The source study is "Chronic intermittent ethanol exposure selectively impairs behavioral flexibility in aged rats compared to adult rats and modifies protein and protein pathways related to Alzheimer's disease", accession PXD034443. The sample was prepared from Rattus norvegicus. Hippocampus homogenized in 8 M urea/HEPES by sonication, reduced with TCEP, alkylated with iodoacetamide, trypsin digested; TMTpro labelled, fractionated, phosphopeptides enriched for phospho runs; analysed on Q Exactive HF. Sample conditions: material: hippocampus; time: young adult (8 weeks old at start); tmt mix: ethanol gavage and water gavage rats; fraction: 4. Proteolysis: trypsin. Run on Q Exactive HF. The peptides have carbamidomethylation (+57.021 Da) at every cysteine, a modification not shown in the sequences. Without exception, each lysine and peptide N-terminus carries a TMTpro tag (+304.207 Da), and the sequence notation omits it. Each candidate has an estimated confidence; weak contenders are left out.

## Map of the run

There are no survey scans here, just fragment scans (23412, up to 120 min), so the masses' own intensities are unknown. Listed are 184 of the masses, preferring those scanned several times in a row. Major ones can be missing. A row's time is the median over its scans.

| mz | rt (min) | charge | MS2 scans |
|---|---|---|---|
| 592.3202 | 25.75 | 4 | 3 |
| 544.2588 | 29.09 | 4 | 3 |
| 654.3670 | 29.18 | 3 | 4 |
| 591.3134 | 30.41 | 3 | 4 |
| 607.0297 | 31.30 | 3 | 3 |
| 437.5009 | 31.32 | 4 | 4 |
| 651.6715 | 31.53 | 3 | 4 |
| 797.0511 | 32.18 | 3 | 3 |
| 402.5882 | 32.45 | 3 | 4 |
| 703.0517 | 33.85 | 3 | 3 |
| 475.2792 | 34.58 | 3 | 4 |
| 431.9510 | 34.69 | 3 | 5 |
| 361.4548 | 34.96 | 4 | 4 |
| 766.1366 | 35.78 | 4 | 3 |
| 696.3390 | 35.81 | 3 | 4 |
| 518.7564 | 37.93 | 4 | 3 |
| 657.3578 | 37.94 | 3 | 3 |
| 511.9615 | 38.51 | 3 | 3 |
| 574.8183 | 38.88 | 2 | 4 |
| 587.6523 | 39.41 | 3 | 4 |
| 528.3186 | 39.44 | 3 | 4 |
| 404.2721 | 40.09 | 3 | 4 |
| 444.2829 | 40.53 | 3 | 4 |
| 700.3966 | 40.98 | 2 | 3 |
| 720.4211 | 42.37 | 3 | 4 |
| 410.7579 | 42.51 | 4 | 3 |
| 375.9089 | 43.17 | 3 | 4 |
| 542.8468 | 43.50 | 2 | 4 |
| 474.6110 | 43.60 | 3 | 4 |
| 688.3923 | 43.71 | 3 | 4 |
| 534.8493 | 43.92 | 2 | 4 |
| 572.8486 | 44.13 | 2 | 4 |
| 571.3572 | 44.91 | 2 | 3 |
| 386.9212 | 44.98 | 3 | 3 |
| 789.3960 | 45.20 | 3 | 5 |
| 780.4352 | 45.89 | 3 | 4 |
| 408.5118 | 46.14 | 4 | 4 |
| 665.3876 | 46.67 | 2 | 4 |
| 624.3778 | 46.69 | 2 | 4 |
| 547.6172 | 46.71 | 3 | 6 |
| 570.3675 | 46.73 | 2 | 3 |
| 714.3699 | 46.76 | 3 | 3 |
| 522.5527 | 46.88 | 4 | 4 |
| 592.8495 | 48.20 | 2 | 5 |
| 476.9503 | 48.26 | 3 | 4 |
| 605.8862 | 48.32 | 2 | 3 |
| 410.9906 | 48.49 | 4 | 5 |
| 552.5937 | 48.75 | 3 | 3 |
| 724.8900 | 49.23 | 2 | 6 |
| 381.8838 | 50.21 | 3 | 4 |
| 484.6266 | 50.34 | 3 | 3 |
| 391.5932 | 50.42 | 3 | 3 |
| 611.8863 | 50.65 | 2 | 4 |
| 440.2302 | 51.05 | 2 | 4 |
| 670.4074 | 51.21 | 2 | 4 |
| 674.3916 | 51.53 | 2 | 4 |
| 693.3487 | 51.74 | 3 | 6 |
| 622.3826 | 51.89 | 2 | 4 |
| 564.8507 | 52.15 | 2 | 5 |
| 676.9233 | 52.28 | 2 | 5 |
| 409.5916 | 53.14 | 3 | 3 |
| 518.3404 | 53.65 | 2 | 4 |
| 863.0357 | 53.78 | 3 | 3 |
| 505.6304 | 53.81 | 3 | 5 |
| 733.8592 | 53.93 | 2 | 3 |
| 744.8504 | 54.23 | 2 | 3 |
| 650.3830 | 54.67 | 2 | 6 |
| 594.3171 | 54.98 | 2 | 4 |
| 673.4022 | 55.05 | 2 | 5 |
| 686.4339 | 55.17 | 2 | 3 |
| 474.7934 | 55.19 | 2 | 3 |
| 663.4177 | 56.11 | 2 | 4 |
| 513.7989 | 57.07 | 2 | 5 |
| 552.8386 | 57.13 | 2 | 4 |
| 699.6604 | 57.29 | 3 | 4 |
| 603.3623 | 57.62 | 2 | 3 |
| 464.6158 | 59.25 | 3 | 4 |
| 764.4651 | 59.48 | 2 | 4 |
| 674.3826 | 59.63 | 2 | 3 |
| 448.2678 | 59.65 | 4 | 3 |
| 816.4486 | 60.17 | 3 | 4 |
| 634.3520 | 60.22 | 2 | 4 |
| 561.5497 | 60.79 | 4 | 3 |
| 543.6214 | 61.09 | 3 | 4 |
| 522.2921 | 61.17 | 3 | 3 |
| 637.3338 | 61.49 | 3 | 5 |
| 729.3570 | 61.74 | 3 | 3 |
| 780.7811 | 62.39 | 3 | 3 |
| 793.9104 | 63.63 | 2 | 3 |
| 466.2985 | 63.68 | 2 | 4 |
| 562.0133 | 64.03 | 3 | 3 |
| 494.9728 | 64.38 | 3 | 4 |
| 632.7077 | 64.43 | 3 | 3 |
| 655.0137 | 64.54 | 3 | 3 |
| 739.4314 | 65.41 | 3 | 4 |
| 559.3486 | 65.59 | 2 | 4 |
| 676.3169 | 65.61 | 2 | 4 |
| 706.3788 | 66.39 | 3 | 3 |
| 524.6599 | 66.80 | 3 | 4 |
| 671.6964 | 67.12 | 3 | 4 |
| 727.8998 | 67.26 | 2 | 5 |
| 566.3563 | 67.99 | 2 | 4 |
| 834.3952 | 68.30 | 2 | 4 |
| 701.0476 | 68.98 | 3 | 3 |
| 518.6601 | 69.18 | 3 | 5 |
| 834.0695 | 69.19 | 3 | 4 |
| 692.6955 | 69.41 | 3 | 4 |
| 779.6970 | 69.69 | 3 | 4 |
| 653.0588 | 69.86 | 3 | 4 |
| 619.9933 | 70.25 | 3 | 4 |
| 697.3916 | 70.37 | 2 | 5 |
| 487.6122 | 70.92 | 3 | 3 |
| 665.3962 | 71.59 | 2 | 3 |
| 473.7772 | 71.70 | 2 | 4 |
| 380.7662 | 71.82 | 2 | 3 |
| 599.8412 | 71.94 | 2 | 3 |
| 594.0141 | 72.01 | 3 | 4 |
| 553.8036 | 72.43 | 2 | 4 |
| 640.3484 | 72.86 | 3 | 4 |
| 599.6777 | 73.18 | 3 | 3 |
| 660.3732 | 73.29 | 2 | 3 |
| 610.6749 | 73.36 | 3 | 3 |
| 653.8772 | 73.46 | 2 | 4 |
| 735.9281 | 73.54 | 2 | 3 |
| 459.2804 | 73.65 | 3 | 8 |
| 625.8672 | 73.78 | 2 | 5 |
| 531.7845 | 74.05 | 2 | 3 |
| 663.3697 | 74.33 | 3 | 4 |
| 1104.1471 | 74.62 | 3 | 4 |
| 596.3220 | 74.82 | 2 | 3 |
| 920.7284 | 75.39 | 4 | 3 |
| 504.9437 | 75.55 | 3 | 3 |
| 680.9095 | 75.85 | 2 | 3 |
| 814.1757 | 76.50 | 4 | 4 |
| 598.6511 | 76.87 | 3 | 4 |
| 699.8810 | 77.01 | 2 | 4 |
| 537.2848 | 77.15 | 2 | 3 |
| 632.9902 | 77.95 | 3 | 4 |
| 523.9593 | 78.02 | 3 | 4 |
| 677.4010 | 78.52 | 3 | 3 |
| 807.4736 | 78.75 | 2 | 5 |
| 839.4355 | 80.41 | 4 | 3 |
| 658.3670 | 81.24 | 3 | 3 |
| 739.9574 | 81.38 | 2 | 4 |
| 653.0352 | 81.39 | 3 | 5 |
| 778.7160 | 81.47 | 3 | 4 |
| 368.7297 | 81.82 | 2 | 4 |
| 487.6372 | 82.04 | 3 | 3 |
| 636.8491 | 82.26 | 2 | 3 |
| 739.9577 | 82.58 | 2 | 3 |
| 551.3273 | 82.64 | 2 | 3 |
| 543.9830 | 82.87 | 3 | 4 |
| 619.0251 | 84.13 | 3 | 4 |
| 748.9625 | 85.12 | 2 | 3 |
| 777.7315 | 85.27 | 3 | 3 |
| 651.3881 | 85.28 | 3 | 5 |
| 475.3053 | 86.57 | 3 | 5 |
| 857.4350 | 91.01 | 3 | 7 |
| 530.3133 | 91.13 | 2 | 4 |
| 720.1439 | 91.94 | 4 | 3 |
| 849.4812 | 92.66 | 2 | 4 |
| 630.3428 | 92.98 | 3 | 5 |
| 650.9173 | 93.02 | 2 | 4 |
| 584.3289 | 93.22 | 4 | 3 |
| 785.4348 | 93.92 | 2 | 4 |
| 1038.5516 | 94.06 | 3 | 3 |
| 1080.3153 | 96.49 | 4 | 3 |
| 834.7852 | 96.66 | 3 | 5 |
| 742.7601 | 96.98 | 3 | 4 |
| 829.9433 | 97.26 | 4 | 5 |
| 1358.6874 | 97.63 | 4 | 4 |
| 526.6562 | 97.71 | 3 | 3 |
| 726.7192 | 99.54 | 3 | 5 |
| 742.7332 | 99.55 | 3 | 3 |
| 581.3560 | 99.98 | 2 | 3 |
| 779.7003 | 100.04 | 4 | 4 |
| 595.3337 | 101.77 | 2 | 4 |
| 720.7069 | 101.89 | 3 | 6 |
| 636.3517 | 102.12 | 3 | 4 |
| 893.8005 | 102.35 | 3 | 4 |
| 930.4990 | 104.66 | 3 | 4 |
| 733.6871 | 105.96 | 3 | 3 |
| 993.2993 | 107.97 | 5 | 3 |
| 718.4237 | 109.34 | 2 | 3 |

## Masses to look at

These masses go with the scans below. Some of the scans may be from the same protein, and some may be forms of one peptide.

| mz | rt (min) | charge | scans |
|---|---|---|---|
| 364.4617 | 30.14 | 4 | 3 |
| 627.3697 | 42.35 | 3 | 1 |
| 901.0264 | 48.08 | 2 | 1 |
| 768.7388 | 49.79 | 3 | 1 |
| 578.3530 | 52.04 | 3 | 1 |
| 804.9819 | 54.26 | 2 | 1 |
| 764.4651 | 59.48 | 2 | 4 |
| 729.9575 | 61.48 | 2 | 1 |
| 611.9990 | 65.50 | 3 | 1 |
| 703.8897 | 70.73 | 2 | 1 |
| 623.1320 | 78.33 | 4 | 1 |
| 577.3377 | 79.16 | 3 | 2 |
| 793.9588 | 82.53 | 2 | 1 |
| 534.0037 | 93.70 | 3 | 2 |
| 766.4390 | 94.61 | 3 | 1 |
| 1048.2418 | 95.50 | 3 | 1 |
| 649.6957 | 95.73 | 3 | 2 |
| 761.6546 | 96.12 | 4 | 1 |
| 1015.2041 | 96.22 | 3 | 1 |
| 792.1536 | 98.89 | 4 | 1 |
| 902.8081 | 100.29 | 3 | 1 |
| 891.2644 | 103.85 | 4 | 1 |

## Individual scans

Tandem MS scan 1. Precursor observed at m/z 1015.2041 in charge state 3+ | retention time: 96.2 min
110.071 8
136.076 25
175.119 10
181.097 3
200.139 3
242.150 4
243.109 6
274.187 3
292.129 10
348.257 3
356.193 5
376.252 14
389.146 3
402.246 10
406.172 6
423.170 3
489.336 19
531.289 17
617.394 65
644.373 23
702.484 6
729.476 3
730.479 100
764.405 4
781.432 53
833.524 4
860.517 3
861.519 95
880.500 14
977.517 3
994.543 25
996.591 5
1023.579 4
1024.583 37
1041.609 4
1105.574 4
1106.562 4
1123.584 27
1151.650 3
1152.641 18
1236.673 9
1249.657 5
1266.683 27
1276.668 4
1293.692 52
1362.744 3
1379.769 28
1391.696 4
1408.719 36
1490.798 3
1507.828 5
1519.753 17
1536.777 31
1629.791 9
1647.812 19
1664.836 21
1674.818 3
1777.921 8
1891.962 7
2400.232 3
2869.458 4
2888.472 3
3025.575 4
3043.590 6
Annotated peaks:
ion	m/z
b(4)	730.479
b(5)	861.519
b(3)	617.394
y(6)	781.432
y(11)	1293.692
b(6)	1024.583
y(12)	1408.719
y(13)	1536.777
b(9)	1379.769
b(8)	1266.683
y(9)	1123.584
Imm-Y	136.076
y(8)	994.543
y(5)	644.373
y(14)	1664.836
b(2)	489.336
y(14)-17	1647.812
b(7)	1152.641
y(4)	531.289
y(13)-17	1519.753
b(1)	376.252
y(7)	880.500
int YQ	292.129
y(1)	175.119
y(3)	402.246
y(10)	1236.673
Imm-H	110.071
y(15)	1777.921
y(16)	1891.962
a(4)	702.484
precursor	3043.590
int YQN	406.172
int QN	243.109
b(8)-17	1249.657
a(6)	996.591
b(10)	1507.828
int QNL	356.193
a(5)	833.524
y(11)-17	1276.668
y(12)-17	1391.696
y(9)-18	1105.574
int IQ	242.150
y(6)-17	764.405
y(9)-17	1106.562
y(2)	274.187
y(8)-17	977.517
a(1)	348.257
b(10)-17	1490.798
b(18)	2400.232
int MYQ	423.170
b(9)-17	1362.744
Putative peptide: AIQIMYQNLQQDGLENVHLEQVR
Estimated probability: 0.99
From: Carboxypeptidase Q (Cpq, Q6IRK9)

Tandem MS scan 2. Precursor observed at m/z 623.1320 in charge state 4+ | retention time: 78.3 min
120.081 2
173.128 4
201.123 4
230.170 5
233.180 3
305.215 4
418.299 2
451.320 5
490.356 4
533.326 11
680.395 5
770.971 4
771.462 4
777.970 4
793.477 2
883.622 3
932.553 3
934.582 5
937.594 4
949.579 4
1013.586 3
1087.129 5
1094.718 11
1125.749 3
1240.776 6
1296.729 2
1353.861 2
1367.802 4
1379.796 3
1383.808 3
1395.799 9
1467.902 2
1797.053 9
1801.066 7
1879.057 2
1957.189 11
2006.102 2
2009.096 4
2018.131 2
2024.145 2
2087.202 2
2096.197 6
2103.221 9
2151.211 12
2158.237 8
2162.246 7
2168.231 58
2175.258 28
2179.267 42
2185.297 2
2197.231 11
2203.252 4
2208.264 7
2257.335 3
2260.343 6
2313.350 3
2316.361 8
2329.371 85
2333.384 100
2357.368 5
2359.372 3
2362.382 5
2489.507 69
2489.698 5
Annotated peaks:
ion	m/z
precursor	2489.507
y(11)	1957.189
y(4)	1094.718
b(2)	533.326
b(9)	1395.799
y(1)	451.320
b(3)	680.395
b(5)	949.579
y(8)^2	770.971
a(9)	1367.802
whole tag	305.215
y(2)	883.622
b(5)-17	932.553
Imm-F	120.081
b(8)	1296.729
b(4)	793.477
b(1)	418.299
Putative peptide: LDFLRPYSVPNKK
Estimated probability: 0.90
From: Proteasome subunit beta type-7 (Psmb7, Q9JHW0)

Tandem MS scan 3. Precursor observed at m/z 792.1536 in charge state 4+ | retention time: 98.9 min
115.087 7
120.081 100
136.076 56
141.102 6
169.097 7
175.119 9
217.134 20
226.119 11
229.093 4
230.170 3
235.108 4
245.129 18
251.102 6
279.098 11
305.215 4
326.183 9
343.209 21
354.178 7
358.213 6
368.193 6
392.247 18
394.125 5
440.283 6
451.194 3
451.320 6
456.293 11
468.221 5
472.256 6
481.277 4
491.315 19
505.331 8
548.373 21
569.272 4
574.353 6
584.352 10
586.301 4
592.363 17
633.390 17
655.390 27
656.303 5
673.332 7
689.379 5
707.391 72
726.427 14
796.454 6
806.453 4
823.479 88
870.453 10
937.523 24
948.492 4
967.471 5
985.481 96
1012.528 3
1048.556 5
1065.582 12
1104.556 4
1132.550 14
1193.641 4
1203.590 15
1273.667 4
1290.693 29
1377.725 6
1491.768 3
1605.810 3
Annotated peaks:
ion	m/z
Imm-F	120.081
b(6)	985.481
y(8)	823.479
b(4)	707.391
Imm-Y	136.076
y(12)	1290.693
y(6)	655.390
y(9)	937.523
y(3)	343.209
int PF-28	217.134
b(2)	491.315
b(1)	392.247
int PF	245.129
b(3)	592.363
b(8)	1203.590
b(7)	1132.550
y(7)	726.427
y(10)	1065.582
int DY	279.098
int PQ	226.119
y(4)	456.293
y(5)	584.352
b(5)	870.453
y(1)	175.119
y(3)-17	326.183
int PQQ	354.178
int PFLNNS	673.332
int AP	169.097
int PFLN	472.256
int PFL	358.213
int DY-28	251.102
int AP-28	141.102
y(13)	1377.725
b(3)-18	574.353
int PAAQ	368.193
y(10)-17	1048.556
int PQQN	468.221
int DYD	394.125
b(6)-18	967.471
whole tag	305.215
int PAAQL	481.277
y(12)-17	1273.667
a(7)	1104.556
y(8)-17	806.453
int PFLNN	586.301
int NN	229.093
y(11)	1193.641
y(14)	1491.768
y(15)	1605.810
Putative peptide: SVTDYDFAPFLNNSPQQNPAAQLPAR
Estimated probability: 0.99
From: Unconventional myosin-VI (Myo6, A0A8I6ACM8)

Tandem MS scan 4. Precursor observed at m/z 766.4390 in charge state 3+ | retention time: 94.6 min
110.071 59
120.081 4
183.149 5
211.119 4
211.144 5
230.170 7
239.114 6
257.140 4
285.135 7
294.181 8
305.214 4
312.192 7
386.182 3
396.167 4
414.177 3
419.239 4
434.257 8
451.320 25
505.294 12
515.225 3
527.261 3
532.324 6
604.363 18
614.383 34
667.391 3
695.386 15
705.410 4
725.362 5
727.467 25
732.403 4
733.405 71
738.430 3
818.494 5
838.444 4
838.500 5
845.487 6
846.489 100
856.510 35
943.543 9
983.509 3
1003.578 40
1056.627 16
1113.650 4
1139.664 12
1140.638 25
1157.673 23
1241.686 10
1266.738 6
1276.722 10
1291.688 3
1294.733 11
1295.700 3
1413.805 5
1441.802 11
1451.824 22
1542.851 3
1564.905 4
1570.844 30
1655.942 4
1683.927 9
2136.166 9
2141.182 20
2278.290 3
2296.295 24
Annotated peaks:
ion	m/z
b(5)	846.489
b(4)	733.405
Imm-H	110.071
y(5)	1003.578
y(4)	856.510
y(2)	614.383
b(11)	1570.844
y(3)	727.467
y(6)	1140.638
y(1)	451.320
b(8)	1157.673
y(9)	1451.824
b(3)	604.363
b(7)	1056.627
b(8)-18	1139.664
b(2)	505.294
b(10)	1441.802
b(9)	1294.733
b(9)-18	1276.722
y(7)	1241.686
b(12)	1683.927
b(6)	943.543
b(1)	434.257
int PLT-18	294.181
int HF	285.135
int PLT	312.192
a(9)	1266.738
int TH	239.114
a(10)	1413.805
a(5)	818.494
int LP	211.144
y(4)-18	838.500
int LP-28	183.149
int PLTHFE	725.362
int HF-28	257.140
whole tag	305.214
a(4)	705.410
y(10)	1564.905
Imm-F	120.081
int HFE-18	396.167
a(12)	1655.942
int TH-28	211.119
int THF	386.182
int HFE	414.177
a(11)	1542.851
int HFEL	527.261
int THFE	515.225
Putative peptide: EAVELPLTHFELYK
Estimated probability: 0.99
From: 26S proteasome regulatory subunit 6B (Psmc4, Q63570)

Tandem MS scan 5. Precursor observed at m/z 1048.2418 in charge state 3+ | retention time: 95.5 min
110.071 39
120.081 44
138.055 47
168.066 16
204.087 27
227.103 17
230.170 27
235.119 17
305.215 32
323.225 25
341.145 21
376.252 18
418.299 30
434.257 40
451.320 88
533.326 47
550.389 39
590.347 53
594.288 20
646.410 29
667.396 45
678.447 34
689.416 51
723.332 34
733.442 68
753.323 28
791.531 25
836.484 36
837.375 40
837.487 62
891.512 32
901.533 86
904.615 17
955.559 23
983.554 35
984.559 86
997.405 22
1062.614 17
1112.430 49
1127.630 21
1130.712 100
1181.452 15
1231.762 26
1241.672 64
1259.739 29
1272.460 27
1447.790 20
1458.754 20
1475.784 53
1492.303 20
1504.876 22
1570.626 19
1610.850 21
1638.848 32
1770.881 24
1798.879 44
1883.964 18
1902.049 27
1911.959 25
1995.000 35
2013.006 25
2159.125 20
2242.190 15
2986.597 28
Annotated peaks:
ion	m/z
y(7)	1130.712
y(1)	451.320
b(6)	901.533
b(4)	733.442
b(9)	1241.672
b(11)	1475.784
b(2)	533.326
b(13)	1798.879
Imm-H	110.071
y(2)	550.389
b(15)-18	1995.000
y(3)	678.447
whole tag	305.215
b(12)	1638.848
b(1)	418.299
b(3)	646.410
y(13)	1902.049
y(8)	1231.762
y(4)	791.531
b(14)	1911.959
b(15)	2013.006
a(13)	1770.881
y(10)	1504.876
int PEN	341.145
a(12)	1610.850
b(8)	1127.630
b(11)-17	1458.754
a(11)	1447.790
a(14)	1883.964
y(5)	904.615
int PE	227.103
int PH	235.119
y(16)	2242.190
Putative peptide: IDISPAPENPHYCLTPELLQVK
Estimated probability: 0.99
From: Dedicator of cytokinesis 7 (Dock7, A0A8I6ACL2)

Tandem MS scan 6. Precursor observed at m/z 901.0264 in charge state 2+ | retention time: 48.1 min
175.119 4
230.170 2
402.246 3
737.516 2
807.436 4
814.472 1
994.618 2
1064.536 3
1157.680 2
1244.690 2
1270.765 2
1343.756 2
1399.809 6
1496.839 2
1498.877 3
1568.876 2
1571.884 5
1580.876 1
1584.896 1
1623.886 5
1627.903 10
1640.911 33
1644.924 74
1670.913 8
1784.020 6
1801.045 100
Annotated peaks:
ion	m/z
precursor	1801.045
b(6)	1399.809
y(6)	807.436
y(1)	175.119
b(7)	1498.877
y(8)	1064.536
y(3)	402.246
b(4)	1157.680
b(1)	737.516
b(5)	1270.765
b(3)	994.618
Putative peptide: KQEYLEVQR
Estimated probability: 0.90
From: Hepatocyte growth factor-regulated tyrosine kinase substrate (Hgs, Q9JJ50)

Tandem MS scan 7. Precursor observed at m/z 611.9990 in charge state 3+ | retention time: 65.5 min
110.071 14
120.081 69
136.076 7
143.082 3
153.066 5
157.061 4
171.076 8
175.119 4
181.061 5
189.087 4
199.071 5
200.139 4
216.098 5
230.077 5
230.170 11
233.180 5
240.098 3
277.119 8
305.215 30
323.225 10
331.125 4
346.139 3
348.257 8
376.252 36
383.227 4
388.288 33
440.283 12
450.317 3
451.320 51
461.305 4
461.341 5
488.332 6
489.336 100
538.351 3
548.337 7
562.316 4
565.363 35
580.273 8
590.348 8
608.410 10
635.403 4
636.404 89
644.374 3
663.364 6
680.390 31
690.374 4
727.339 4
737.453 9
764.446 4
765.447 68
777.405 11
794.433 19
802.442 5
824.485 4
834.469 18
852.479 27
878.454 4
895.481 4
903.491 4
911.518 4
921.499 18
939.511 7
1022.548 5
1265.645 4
Annotated peaks:
ion	m/z
b(2)	489.336
b(3)	636.404
Imm-F	120.081
b(4)	765.447
y(1)	451.320
b(1)	376.252
y(2)	565.363
y(3)	680.390
whole tag	305.215
b(5)	852.479
y(4)	794.433
b(6)-18	921.499
b(5)-18	834.469
y(4)-17	777.405
a(3)	608.410
a(4)	737.453
int FE	277.119
int ST-18	171.076
a(1)	348.257
b(6)	939.511
y(2)-17	548.337
y(3)-17	663.364
int NN[+0.9840]	230.077
int TN	216.098
b(7)-18	1022.548
a(2)	461.341
y(5)-17	878.454
a(5)	824.485
y(5)	895.481
a(6)	911.518
int TNN[+0.9840]	331.125
int ST	189.087
Putative peptide: ALFESSTNN[+0.9840]NK
Estimated probability: 0.98
From: Unconventional myosin-VI (Myo6, A0A8I6ACM8)

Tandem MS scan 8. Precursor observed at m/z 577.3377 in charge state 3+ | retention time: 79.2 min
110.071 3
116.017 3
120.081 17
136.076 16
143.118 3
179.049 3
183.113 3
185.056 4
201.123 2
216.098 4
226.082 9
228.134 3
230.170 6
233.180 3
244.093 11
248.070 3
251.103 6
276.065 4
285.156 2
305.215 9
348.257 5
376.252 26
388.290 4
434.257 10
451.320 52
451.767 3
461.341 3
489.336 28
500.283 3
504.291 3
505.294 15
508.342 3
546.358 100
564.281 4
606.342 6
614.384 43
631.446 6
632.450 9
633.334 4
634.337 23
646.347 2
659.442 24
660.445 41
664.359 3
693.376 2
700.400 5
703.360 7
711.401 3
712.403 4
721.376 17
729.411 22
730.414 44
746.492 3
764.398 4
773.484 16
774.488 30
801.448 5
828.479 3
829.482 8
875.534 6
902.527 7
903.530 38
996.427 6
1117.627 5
Annotated peaks:
ion	m/z
b(3)	546.358
y(1)	451.320
y(2)	614.384
b(2)	489.336
b(1)	376.252
b(4)	659.442
y(3)	729.411
b(5)	773.484
Imm-Y	136.076
int NE	244.093
whole tag	305.215
int NE-18	226.082
b(6)	902.527
a(4)	631.446
a(1)	348.257
int NE-28	216.098
int LN	228.134
a(2)	461.341
y(4)	828.479
y(3)-18	711.401
int GLN	285.156
Putative peptide: ALGLNEVDYK
Estimated probability: 0.99
From: Unconventional myosin-VI (Myo6, A0A8I6ACM8)

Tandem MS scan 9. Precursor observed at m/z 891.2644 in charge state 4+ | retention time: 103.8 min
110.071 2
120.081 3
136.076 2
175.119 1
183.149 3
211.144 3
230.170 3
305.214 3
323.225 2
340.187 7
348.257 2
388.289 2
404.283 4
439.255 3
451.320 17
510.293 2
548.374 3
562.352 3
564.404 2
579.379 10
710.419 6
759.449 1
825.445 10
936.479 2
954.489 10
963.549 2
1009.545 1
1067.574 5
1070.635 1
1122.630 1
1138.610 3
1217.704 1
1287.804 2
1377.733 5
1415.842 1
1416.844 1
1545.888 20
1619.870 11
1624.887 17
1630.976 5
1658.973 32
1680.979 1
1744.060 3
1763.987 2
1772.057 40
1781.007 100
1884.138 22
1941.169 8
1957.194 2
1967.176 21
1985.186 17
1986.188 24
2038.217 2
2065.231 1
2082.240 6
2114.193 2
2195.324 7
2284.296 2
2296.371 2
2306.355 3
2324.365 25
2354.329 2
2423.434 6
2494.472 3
Annotated peaks:
ion	m/z
b(10)	1772.057
b(9)	1658.973
b(12)	1986.188
b(8)	1545.888
y(1)	451.320
y(5)	954.489
y(4)	825.445
y(2)	579.379
int PIE	340.187
y(3)	710.419
y(6)	1067.574
a(9)	1630.976
b(1)	404.283
y(2)-17	562.352
a(10)	1744.060
whole tag	305.214
y(7)	1138.610
int PIEV	439.255
b(6)	1287.804
int PIEVA	510.293
Imm-H	110.071
y(5)-18	936.479
b(13)-18	2065.231
b(7)	1416.844
Putative peptide: VNVTHKEEIILTPIEVAIEDMQK
Estimated probability: 0.99
From: Dedicator of cytokinesis 7 (Dock7, A0A8I6ACL2)

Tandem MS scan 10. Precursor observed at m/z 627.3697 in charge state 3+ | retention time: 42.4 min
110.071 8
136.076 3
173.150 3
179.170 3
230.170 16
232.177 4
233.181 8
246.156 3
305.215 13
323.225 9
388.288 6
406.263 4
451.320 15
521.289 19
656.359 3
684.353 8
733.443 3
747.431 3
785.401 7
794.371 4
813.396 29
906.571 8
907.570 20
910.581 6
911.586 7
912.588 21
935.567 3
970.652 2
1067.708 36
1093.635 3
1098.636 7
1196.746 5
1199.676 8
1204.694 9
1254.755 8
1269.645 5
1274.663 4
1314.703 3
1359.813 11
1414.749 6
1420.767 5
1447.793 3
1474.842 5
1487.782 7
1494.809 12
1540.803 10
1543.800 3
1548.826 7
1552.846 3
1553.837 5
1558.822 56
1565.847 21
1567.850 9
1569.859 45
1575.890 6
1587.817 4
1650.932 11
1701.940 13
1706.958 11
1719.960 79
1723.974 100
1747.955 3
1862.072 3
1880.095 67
Annotated peaks:
ion	m/z
precursor	1880.095
y(4)	1067.708
b(4)	813.396
b(2)	521.289
y(1)	451.320
whole tag	305.215
y(6)	1359.813
b(3)	684.353
a(4)	785.401
y(5)	1196.746
y(7)	1474.842
b(1)	406.263
a(3)	656.359
Imm-Y	136.076
y(3)	970.652
Putative peptide: TDYEPSKK
Estimated probability: 0.99
From: Pleckstrin homology domain containing A6 (Plekha6, A0A8I6AI30)

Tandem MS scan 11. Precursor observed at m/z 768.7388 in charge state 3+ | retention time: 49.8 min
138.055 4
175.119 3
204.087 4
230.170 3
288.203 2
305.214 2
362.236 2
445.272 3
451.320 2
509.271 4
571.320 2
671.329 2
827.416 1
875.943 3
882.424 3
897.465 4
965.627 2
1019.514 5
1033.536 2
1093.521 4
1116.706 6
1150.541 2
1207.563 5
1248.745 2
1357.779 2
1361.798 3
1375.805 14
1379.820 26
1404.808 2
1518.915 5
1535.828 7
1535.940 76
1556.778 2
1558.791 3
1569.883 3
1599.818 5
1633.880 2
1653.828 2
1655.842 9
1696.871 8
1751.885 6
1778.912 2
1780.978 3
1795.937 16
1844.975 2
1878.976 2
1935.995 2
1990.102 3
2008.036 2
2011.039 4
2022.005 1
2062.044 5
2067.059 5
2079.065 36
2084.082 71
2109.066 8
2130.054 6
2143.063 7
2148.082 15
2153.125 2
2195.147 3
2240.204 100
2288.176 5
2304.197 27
Annotated peaks: none made
Putative peptide: no reliable match

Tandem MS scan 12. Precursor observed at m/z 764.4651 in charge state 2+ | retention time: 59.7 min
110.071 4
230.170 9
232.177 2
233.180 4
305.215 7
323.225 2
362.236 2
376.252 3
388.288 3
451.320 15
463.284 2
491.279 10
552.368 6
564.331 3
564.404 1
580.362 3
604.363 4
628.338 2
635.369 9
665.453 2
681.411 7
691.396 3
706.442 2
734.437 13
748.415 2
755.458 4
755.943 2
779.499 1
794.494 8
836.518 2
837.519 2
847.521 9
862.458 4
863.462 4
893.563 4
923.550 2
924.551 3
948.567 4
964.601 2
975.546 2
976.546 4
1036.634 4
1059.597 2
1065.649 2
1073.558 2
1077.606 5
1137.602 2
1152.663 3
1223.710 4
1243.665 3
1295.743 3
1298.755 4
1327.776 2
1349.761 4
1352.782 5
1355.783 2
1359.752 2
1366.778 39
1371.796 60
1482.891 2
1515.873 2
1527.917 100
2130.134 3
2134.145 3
Annotated peaks:
ion	m/z
precursor	1527.917
y(1)	451.320
b(5)	734.437
b(6)	847.521
b(4)	635.369
y(4)	794.494
y(3)	681.411
whole tag	305.215
b(8)	1077.606
b(7)	948.567
precursor-18^2	755.458
y(5)	893.563
b(3)	564.331
y(2)	580.362
y(6)	964.601
b(2)	463.284
b(1)	362.236
b(8)-18	1059.597
y(7)	1065.649
a(5)	706.442
Putative peptide: GTTAVLTEK
Estimated probability: 0.99
From: Proteasome subunit beta type-7 (Psmb7, Q9JHW0)

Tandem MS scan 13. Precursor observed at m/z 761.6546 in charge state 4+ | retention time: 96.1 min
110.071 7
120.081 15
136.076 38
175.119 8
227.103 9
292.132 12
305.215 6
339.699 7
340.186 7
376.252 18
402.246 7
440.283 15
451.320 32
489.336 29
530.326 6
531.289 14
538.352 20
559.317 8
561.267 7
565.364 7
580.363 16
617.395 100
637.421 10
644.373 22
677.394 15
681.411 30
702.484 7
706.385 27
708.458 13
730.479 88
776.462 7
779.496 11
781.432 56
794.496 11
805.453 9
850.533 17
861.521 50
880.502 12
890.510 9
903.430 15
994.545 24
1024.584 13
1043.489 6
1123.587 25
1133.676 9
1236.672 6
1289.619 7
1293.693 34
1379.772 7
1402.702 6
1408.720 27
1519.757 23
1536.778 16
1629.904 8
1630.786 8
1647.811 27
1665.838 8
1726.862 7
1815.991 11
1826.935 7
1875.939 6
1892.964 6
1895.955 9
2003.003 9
The same neutral mass as scan 1, in a different charge state and at about the same time. Shared peaks include that scan's y(6), y(7), y(8), y(9), y(10), y(11), y(12) and y(13).
Annotated peaks:
ion	m/z
b(3)	617.395
b(4)	730.479
y(6)	781.432
b(5)	861.521
Imm-Y	136.076
y(11)	1293.693
b(2)	489.336
y(14)-17	1647.811
y(12)	1408.720
y(9)	1123.587
y(8)	994.545
y(13)-17	1519.757
y(5)	644.373
b(1)	376.252
y(13)	1536.778
y(4)	531.289
b(6)	1024.584
int YQ	292.132
y(7)	880.502
y(17)-17	2003.003
y(1)	175.119
y(3)	402.246
b(9)	1379.772
a(4)	702.484
Imm-H	110.071
whole tag	305.215
y(10)	1236.672
Putative peptide: AIQIMYQNLQQDGLENVHLEQVR
Estimated probability: 0.99
From: Carboxypeptidase Q (Cpq, Q6IRK9)

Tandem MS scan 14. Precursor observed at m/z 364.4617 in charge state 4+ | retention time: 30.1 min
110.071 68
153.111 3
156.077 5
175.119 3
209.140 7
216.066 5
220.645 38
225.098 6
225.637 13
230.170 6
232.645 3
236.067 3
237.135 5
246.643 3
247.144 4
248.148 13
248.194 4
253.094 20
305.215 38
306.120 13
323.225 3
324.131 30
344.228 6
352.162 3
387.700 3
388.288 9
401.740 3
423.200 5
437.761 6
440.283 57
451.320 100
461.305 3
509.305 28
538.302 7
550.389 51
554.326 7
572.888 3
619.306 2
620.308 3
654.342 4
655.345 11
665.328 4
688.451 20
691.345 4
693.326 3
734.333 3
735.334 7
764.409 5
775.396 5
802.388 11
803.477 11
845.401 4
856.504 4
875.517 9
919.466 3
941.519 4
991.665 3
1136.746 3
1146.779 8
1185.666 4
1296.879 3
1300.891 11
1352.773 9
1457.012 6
Annotated peaks:
ion	m/z
y(1)	451.320
Imm-H	110.071
y(2)	550.389
whole tag	305.215
int ADH	324.131
a(2)	554.326
y(3)^2	344.228
int ADHV	423.200
int DHV	352.162
y(4)^2	401.740
Putative peptide: NYADHVK
Estimated probability: 0.95
From: Oxaloacetate tautomerase FAHD1, mitochondrial (Fahd1, Q6AYQ8)

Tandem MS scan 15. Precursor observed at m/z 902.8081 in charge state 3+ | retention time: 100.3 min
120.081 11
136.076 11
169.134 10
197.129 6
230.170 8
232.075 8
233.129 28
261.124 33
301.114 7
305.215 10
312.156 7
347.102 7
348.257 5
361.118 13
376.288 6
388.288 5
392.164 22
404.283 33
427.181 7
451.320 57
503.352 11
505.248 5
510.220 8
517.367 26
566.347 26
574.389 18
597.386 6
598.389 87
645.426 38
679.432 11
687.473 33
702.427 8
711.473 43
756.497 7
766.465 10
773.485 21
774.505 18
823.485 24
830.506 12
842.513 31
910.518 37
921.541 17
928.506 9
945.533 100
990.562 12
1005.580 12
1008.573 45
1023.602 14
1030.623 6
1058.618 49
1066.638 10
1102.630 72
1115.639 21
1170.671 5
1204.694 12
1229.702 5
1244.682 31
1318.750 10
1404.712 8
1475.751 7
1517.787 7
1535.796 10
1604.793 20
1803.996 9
Annotated peaks:
ion	m/z
b(6)	945.533
y(2)	598.389
y(6)	1102.630
y(1)	451.320
b(7)	1058.618
y(3)	711.473
b(3)	645.426
b(1)	404.283
int PY	261.124
y(4)	842.513
b(9)	1244.682
int PY-28	233.129
b(2)	517.367
int PYM	392.164
b(4)	773.485
b(8)	1115.639
b(12)	1604.793
int ECA	361.118
b(5)	830.506
y(5)	1005.580
Imm-F	120.081
Imm-Y	136.076
whole tag	305.215
b(6)-17	928.506
int CA	232.075
b(10)	1404.712
int GEC	347.102
b(11)	1475.751
int QGD	301.114
a(1)	376.288
a(7)	1030.623
int PYMI	505.248
Putative peptide: VLQQGDIGECAEPYMIFK
Estimated probability: 0.99
From: Dedicator of cytokinesis 7 (Dock7, A0A8I6ACL2)

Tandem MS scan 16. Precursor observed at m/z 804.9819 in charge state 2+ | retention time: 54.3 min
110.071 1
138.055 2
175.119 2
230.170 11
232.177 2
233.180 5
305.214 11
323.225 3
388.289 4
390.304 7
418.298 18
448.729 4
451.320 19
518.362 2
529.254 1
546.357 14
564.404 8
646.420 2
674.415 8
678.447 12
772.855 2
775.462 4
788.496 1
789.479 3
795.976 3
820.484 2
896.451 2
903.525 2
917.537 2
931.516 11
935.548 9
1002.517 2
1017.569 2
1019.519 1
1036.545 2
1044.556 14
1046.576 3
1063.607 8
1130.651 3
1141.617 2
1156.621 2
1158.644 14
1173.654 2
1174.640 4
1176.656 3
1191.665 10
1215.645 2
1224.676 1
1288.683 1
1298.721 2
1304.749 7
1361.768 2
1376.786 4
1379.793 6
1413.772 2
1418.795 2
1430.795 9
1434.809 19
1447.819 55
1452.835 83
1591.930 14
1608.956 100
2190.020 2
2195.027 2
Annotated peaks:
ion	m/z
precursor	1608.956
y(1)	451.320
b(1)	418.298
b(2)	546.357
b(7)	1158.644
y(3)	678.447
whole tag	305.214
b(5)	931.516
y(7)	1191.665
y(5)	935.548
b(3)	674.415
y(2)	564.404
y(6)	1063.607
a(1)	390.304
y(7)-17	1174.640
y(4)-17	789.479
y(6)-17	1046.576
a(7)	1130.651
precursor-18^2	795.976
a(3)	646.420
y(7)-18	1173.654
a(5)	903.525
y(5)-18	917.537
a(2)	518.362
b(7)-17	1141.617
y(4)-18	788.496
Putative peptide: LQQEQNLK
Estimated probability: 0.99
From: Coiled-coil domain containing 177 (Ccdc177, D4A8V2)

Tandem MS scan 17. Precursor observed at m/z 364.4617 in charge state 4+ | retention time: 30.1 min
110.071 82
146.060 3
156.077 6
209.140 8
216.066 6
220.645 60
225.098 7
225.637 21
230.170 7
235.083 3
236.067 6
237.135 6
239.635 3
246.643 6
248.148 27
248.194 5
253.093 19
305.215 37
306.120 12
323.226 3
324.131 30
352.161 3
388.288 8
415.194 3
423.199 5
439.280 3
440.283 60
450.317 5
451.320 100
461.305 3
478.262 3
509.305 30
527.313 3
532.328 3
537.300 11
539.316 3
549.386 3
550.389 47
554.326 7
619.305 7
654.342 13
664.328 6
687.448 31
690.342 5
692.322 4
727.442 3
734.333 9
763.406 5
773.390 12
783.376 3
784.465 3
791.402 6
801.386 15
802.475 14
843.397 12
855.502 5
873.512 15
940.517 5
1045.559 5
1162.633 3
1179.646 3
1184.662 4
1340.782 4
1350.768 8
Annotated peaks:
ion	m/z
y(1)	451.320
Imm-H	110.071
y(2)	550.389
whole tag	305.215
y(3)	687.448
int ADH	324.131
y(5)	873.512
y(4)	802.475
a(2)	554.326
y(5)-18	855.502
int ADHV	423.199
int DHV	352.161
y(4)-18	784.465
Putative peptide: NYADHVK
Estimated probability: 0.99
From: Oxaloacetate tautomerase FAHD1, mitochondrial (Fahd1, Q6AYQ8)

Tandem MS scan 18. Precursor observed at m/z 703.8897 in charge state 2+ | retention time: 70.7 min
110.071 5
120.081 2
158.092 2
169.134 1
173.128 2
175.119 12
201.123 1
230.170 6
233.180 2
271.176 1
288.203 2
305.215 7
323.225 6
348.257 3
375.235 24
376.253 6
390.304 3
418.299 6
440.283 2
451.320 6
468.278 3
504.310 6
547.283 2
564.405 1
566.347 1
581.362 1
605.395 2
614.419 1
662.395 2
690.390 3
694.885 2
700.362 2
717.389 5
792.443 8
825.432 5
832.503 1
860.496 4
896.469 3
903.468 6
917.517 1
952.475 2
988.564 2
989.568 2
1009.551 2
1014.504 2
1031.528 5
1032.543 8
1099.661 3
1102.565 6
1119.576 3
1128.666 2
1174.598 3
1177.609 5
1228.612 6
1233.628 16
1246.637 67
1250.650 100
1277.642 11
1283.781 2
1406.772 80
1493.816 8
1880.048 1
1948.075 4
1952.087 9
Annotated peaks:
ion	m/z
precursor	1406.772
y(3)	375.235
y(1)	175.119
b(7)	1032.543
whole tag	305.215
b(1)	376.253
b(2)	504.310
y(8)	903.468
y(9)	1031.528
y(7)	717.389
b(5)	860.496
b(8)	1119.576
b(3)	690.390
a(1)	348.257
y(9)-17	1014.504
y(5)	547.283
a(3)	662.395
precursor-18^2	694.885
y(2)	288.203
y(7)-17	700.362
y(1)-17	158.092
a(5)	832.503
b(6)	917.517
y(2)-17	271.176
Putative peptide: AQWGIGDSIR
Estimated probability: 0.99
From: SEC14 domain and spectrin repeat-containing protein 1 (Sestd1, B5DFL9)

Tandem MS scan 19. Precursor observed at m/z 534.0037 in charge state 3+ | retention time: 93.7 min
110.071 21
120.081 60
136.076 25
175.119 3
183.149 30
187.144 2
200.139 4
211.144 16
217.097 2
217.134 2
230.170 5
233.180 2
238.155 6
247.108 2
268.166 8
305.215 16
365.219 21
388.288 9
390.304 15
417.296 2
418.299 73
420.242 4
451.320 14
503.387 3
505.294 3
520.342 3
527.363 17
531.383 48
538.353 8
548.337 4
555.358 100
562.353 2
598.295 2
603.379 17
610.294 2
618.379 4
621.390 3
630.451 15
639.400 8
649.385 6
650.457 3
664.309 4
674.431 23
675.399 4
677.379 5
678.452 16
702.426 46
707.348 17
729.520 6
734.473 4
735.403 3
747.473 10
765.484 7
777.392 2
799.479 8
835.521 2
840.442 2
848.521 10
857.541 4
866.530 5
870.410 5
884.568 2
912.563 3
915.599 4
Annotated peaks:
ion	m/z
b(1)	418.299
Imm-F	120.081
b(2)	531.383
y(3)-18	603.379
whole tag	305.215
b(3)	678.452
a(1)	390.304
y(1)	451.320
b(4)-18	747.473
b(5)-18	848.521
y(2)	538.353
b(4)	765.484
b(5)	866.530
y(4)	734.473
y(2)-18	520.342
y(3)	621.390
a(2)	503.387
a(3)	650.457
y(5)	835.521
Putative peptide: LIFSTIT[-18.0106]SK
Estimated probability: 0.75
From: 26S proteasome regulatory subunit 6B (Psmc4, Q63570), if the peptide is right

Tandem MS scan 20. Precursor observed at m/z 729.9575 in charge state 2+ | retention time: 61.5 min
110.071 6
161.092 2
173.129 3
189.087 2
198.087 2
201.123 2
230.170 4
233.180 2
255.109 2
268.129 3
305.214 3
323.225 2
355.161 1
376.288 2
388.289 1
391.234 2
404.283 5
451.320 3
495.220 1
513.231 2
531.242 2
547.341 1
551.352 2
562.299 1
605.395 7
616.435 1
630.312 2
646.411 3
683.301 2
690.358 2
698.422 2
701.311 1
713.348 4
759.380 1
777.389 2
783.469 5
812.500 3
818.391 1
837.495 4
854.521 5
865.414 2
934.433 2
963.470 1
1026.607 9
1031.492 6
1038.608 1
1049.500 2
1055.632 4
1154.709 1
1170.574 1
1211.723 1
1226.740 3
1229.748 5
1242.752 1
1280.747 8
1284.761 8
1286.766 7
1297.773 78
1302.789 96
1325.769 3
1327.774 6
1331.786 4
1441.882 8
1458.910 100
Annotated peaks:
ion	m/z
precursor	1458.910
y(3)	605.395
b(4)	854.521
b(1)	404.283
y(6)	1055.632
b(4)-17	837.495
whole tag	305.214
y(1)	451.320
b(3)	698.422
a(1)	376.288
b(2)	551.352
y(6)-17	1038.608
Putative peptide: VFFRPGK
Estimated probability: 0.90
From: Unconventional myosin-VI (Myo6, A0A8I6ACM8)

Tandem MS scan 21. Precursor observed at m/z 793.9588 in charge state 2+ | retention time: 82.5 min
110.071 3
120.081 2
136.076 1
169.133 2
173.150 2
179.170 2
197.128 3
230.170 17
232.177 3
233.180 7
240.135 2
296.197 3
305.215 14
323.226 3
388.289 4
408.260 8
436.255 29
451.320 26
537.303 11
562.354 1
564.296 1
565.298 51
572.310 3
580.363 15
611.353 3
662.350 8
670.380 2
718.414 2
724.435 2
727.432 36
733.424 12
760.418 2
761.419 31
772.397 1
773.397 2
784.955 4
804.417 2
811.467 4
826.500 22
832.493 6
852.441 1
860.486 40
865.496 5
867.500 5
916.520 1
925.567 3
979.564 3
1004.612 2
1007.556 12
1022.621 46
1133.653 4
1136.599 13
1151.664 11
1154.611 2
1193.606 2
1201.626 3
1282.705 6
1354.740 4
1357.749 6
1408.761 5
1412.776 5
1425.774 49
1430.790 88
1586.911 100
Annotated peaks:
ion	m/z
precursor	1586.911
b(2)	565.298
y(6)	1022.621
b(5)	860.486
y(3)	727.432
b(4)	761.419
b(1)	436.255
y(1)	451.320
y(4)	826.500
y(2)	580.363
whole tag	305.215
b(7)	1136.599
b(6)	1007.556
a(4)	733.424
y(7)	1151.664
a(2)	537.303
a(1)	408.260
b(3)	662.350
a(5)	832.493
y(7)-18	1133.653
precursor-18^2	784.955
int PVVFE	572.310
int PVV	296.197
y(5)	925.567
int PV	197.128
a(6)	979.564
int PV-28	169.133
Imm-F	120.081
y(6)-18	1004.612
y(2)-18	562.354
Putative peptide: MEPVVFEK
Estimated probability: 0.99
From: Small ArfGAP2 (Smap2, A0A8J8XM71)

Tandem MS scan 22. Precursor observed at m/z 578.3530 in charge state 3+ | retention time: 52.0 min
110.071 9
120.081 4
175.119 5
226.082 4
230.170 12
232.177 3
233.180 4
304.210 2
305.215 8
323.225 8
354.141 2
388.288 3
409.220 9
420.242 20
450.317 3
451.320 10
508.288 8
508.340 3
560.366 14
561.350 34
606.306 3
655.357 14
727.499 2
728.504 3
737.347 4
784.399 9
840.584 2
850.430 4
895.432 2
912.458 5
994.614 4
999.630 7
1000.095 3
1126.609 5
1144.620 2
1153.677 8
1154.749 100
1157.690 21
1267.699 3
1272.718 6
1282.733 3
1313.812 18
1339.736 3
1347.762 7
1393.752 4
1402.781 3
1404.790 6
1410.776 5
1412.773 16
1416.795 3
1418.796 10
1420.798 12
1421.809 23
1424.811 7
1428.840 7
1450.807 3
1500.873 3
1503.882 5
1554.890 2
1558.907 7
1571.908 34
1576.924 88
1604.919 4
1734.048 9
Annotated peaks:
ion	m/z
b(1)	420.242
y(6)	1313.812
y(1)	451.320
whole tag	305.215
b(5)	850.430
b(4)	737.347
b(3)	606.306
b(6)	1282.733
Putative peptide: N[+0.9840]GEMIKK
Estimated probability: 0.65
From: Far upstream element-binding protein 1 (Fubp1, Q32PX7), if the peptide is right

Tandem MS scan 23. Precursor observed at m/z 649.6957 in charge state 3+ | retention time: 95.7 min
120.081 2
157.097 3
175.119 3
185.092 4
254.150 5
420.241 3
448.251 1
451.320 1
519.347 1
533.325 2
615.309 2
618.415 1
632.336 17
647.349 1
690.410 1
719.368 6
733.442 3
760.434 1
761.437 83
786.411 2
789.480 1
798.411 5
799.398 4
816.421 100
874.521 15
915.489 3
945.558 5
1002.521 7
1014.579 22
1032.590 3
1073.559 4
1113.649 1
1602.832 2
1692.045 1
Annotated peaks:
ion	m/z
y(8)	816.421
b(4)	761.437
b(7)-18	1014.579
y(6)	632.336
b(5)	874.521
y(10)	1002.521
y(7)	719.368
y(8)-18	798.411
b(6)	945.558
y(8)-17	799.398
y(11)	1073.559
int PS	185.092
b(7)	1032.590
int PS-28	157.097
a(4)	733.442
b(1)	420.241
y(9)	915.489
y(1)	175.119
y(6)-17	615.309
b(2)	533.325
y(4)	448.251
b(8)-18	1113.649
Putative peptide: DLDLLASVPSPSSVSR
Estimated probability: 0.99
From: Small ArfGAP2 (Smap2, A0A8J8XM71)

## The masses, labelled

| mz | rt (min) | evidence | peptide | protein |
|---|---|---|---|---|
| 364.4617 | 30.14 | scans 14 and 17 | NYADHVK | Fahd1 |
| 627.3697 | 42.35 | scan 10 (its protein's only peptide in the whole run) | TDYEPSKK | Plekha6 (rests on one peptide) |
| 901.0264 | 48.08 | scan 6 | KQEYLEVQR | Hgs |
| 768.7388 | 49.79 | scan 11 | unlabelled | - |
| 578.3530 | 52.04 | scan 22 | N[+0.9840]GEMIKK (uncertain) | Fubp1, if the peptide is right |
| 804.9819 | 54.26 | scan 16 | LQQEQNLK | Ccdc177 |
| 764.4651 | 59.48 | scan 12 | GTTAVLTEK | Psmb7 |
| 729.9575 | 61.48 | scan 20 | VFFRPGK | Myo6 |
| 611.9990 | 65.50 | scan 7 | ALFESSTNN[+0.9840]NK | Myo6 |
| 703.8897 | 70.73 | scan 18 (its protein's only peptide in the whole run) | AQWGIGDSIR | Sestd1 (rests on one peptide) |
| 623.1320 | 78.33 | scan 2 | LDFLRPYSVPNKK | Psmb7 |
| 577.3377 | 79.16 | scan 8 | ALGLNEVDYK | Myo6 |
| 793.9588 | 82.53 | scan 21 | MEPVVFEK | Smap2 |
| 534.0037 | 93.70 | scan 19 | LIFSTIT[-18.0106]SK (uncertain) | Psmc4, if the peptide is right |
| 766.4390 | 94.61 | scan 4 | EAVELPLTHFELYK | Psmc4 |
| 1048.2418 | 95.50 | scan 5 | IDISPAPENPHYCLTPELLQVK | Dock7 |
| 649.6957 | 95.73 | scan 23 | DLDLLASVPSPSSVSR | Smap2 |
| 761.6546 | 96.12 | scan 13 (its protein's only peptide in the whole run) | AIQIMYQNLQQDGLENVHLEQVR | Cpq (rests on one peptide) |
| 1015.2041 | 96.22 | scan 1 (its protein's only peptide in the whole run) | AIQIMYQNLQQDGLENVHLEQVR | Cpq (rests on one peptide) |
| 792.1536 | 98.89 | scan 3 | SVTDYDFAPFLNNSPQQNPAAQLPAR | Myo6 |
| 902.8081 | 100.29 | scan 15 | VLQQGDIGECAEPYMIFK | Dock7 |
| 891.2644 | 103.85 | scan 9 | VNVTHKEEIILTPIEVAIEDMQK | Dock7 |

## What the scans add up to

- Scans 2 and 12: 2 peptides of Proteasome subunit beta type-7 (Psmb7, Q9JHW0). These scans cover residues 226-238 and 250-258 of its 277 residues.
- Scans 3, 7, 8 and 20: 4 peptides of Unconventional myosin-VI (Myo6, A0A8I6ACM8). These scans cover residues 619-629, 741-750, 756-762 and 1142-1167 of its 1294 residues.
- Scans 5, 9 and 15: 3 peptides of Dedicator of cytokinesis 7 (Dock7, A0A8I6ACL2). These scans cover residues 349-366, 511-532 and 1971-1993 of its 2131 residues.
- Scans 21 and 23: 2 peptides of Small ArfGAP2 (Smap2, A0A8J8XM71). These scans cover residues 164-171 and 221-236 of its 439 residues.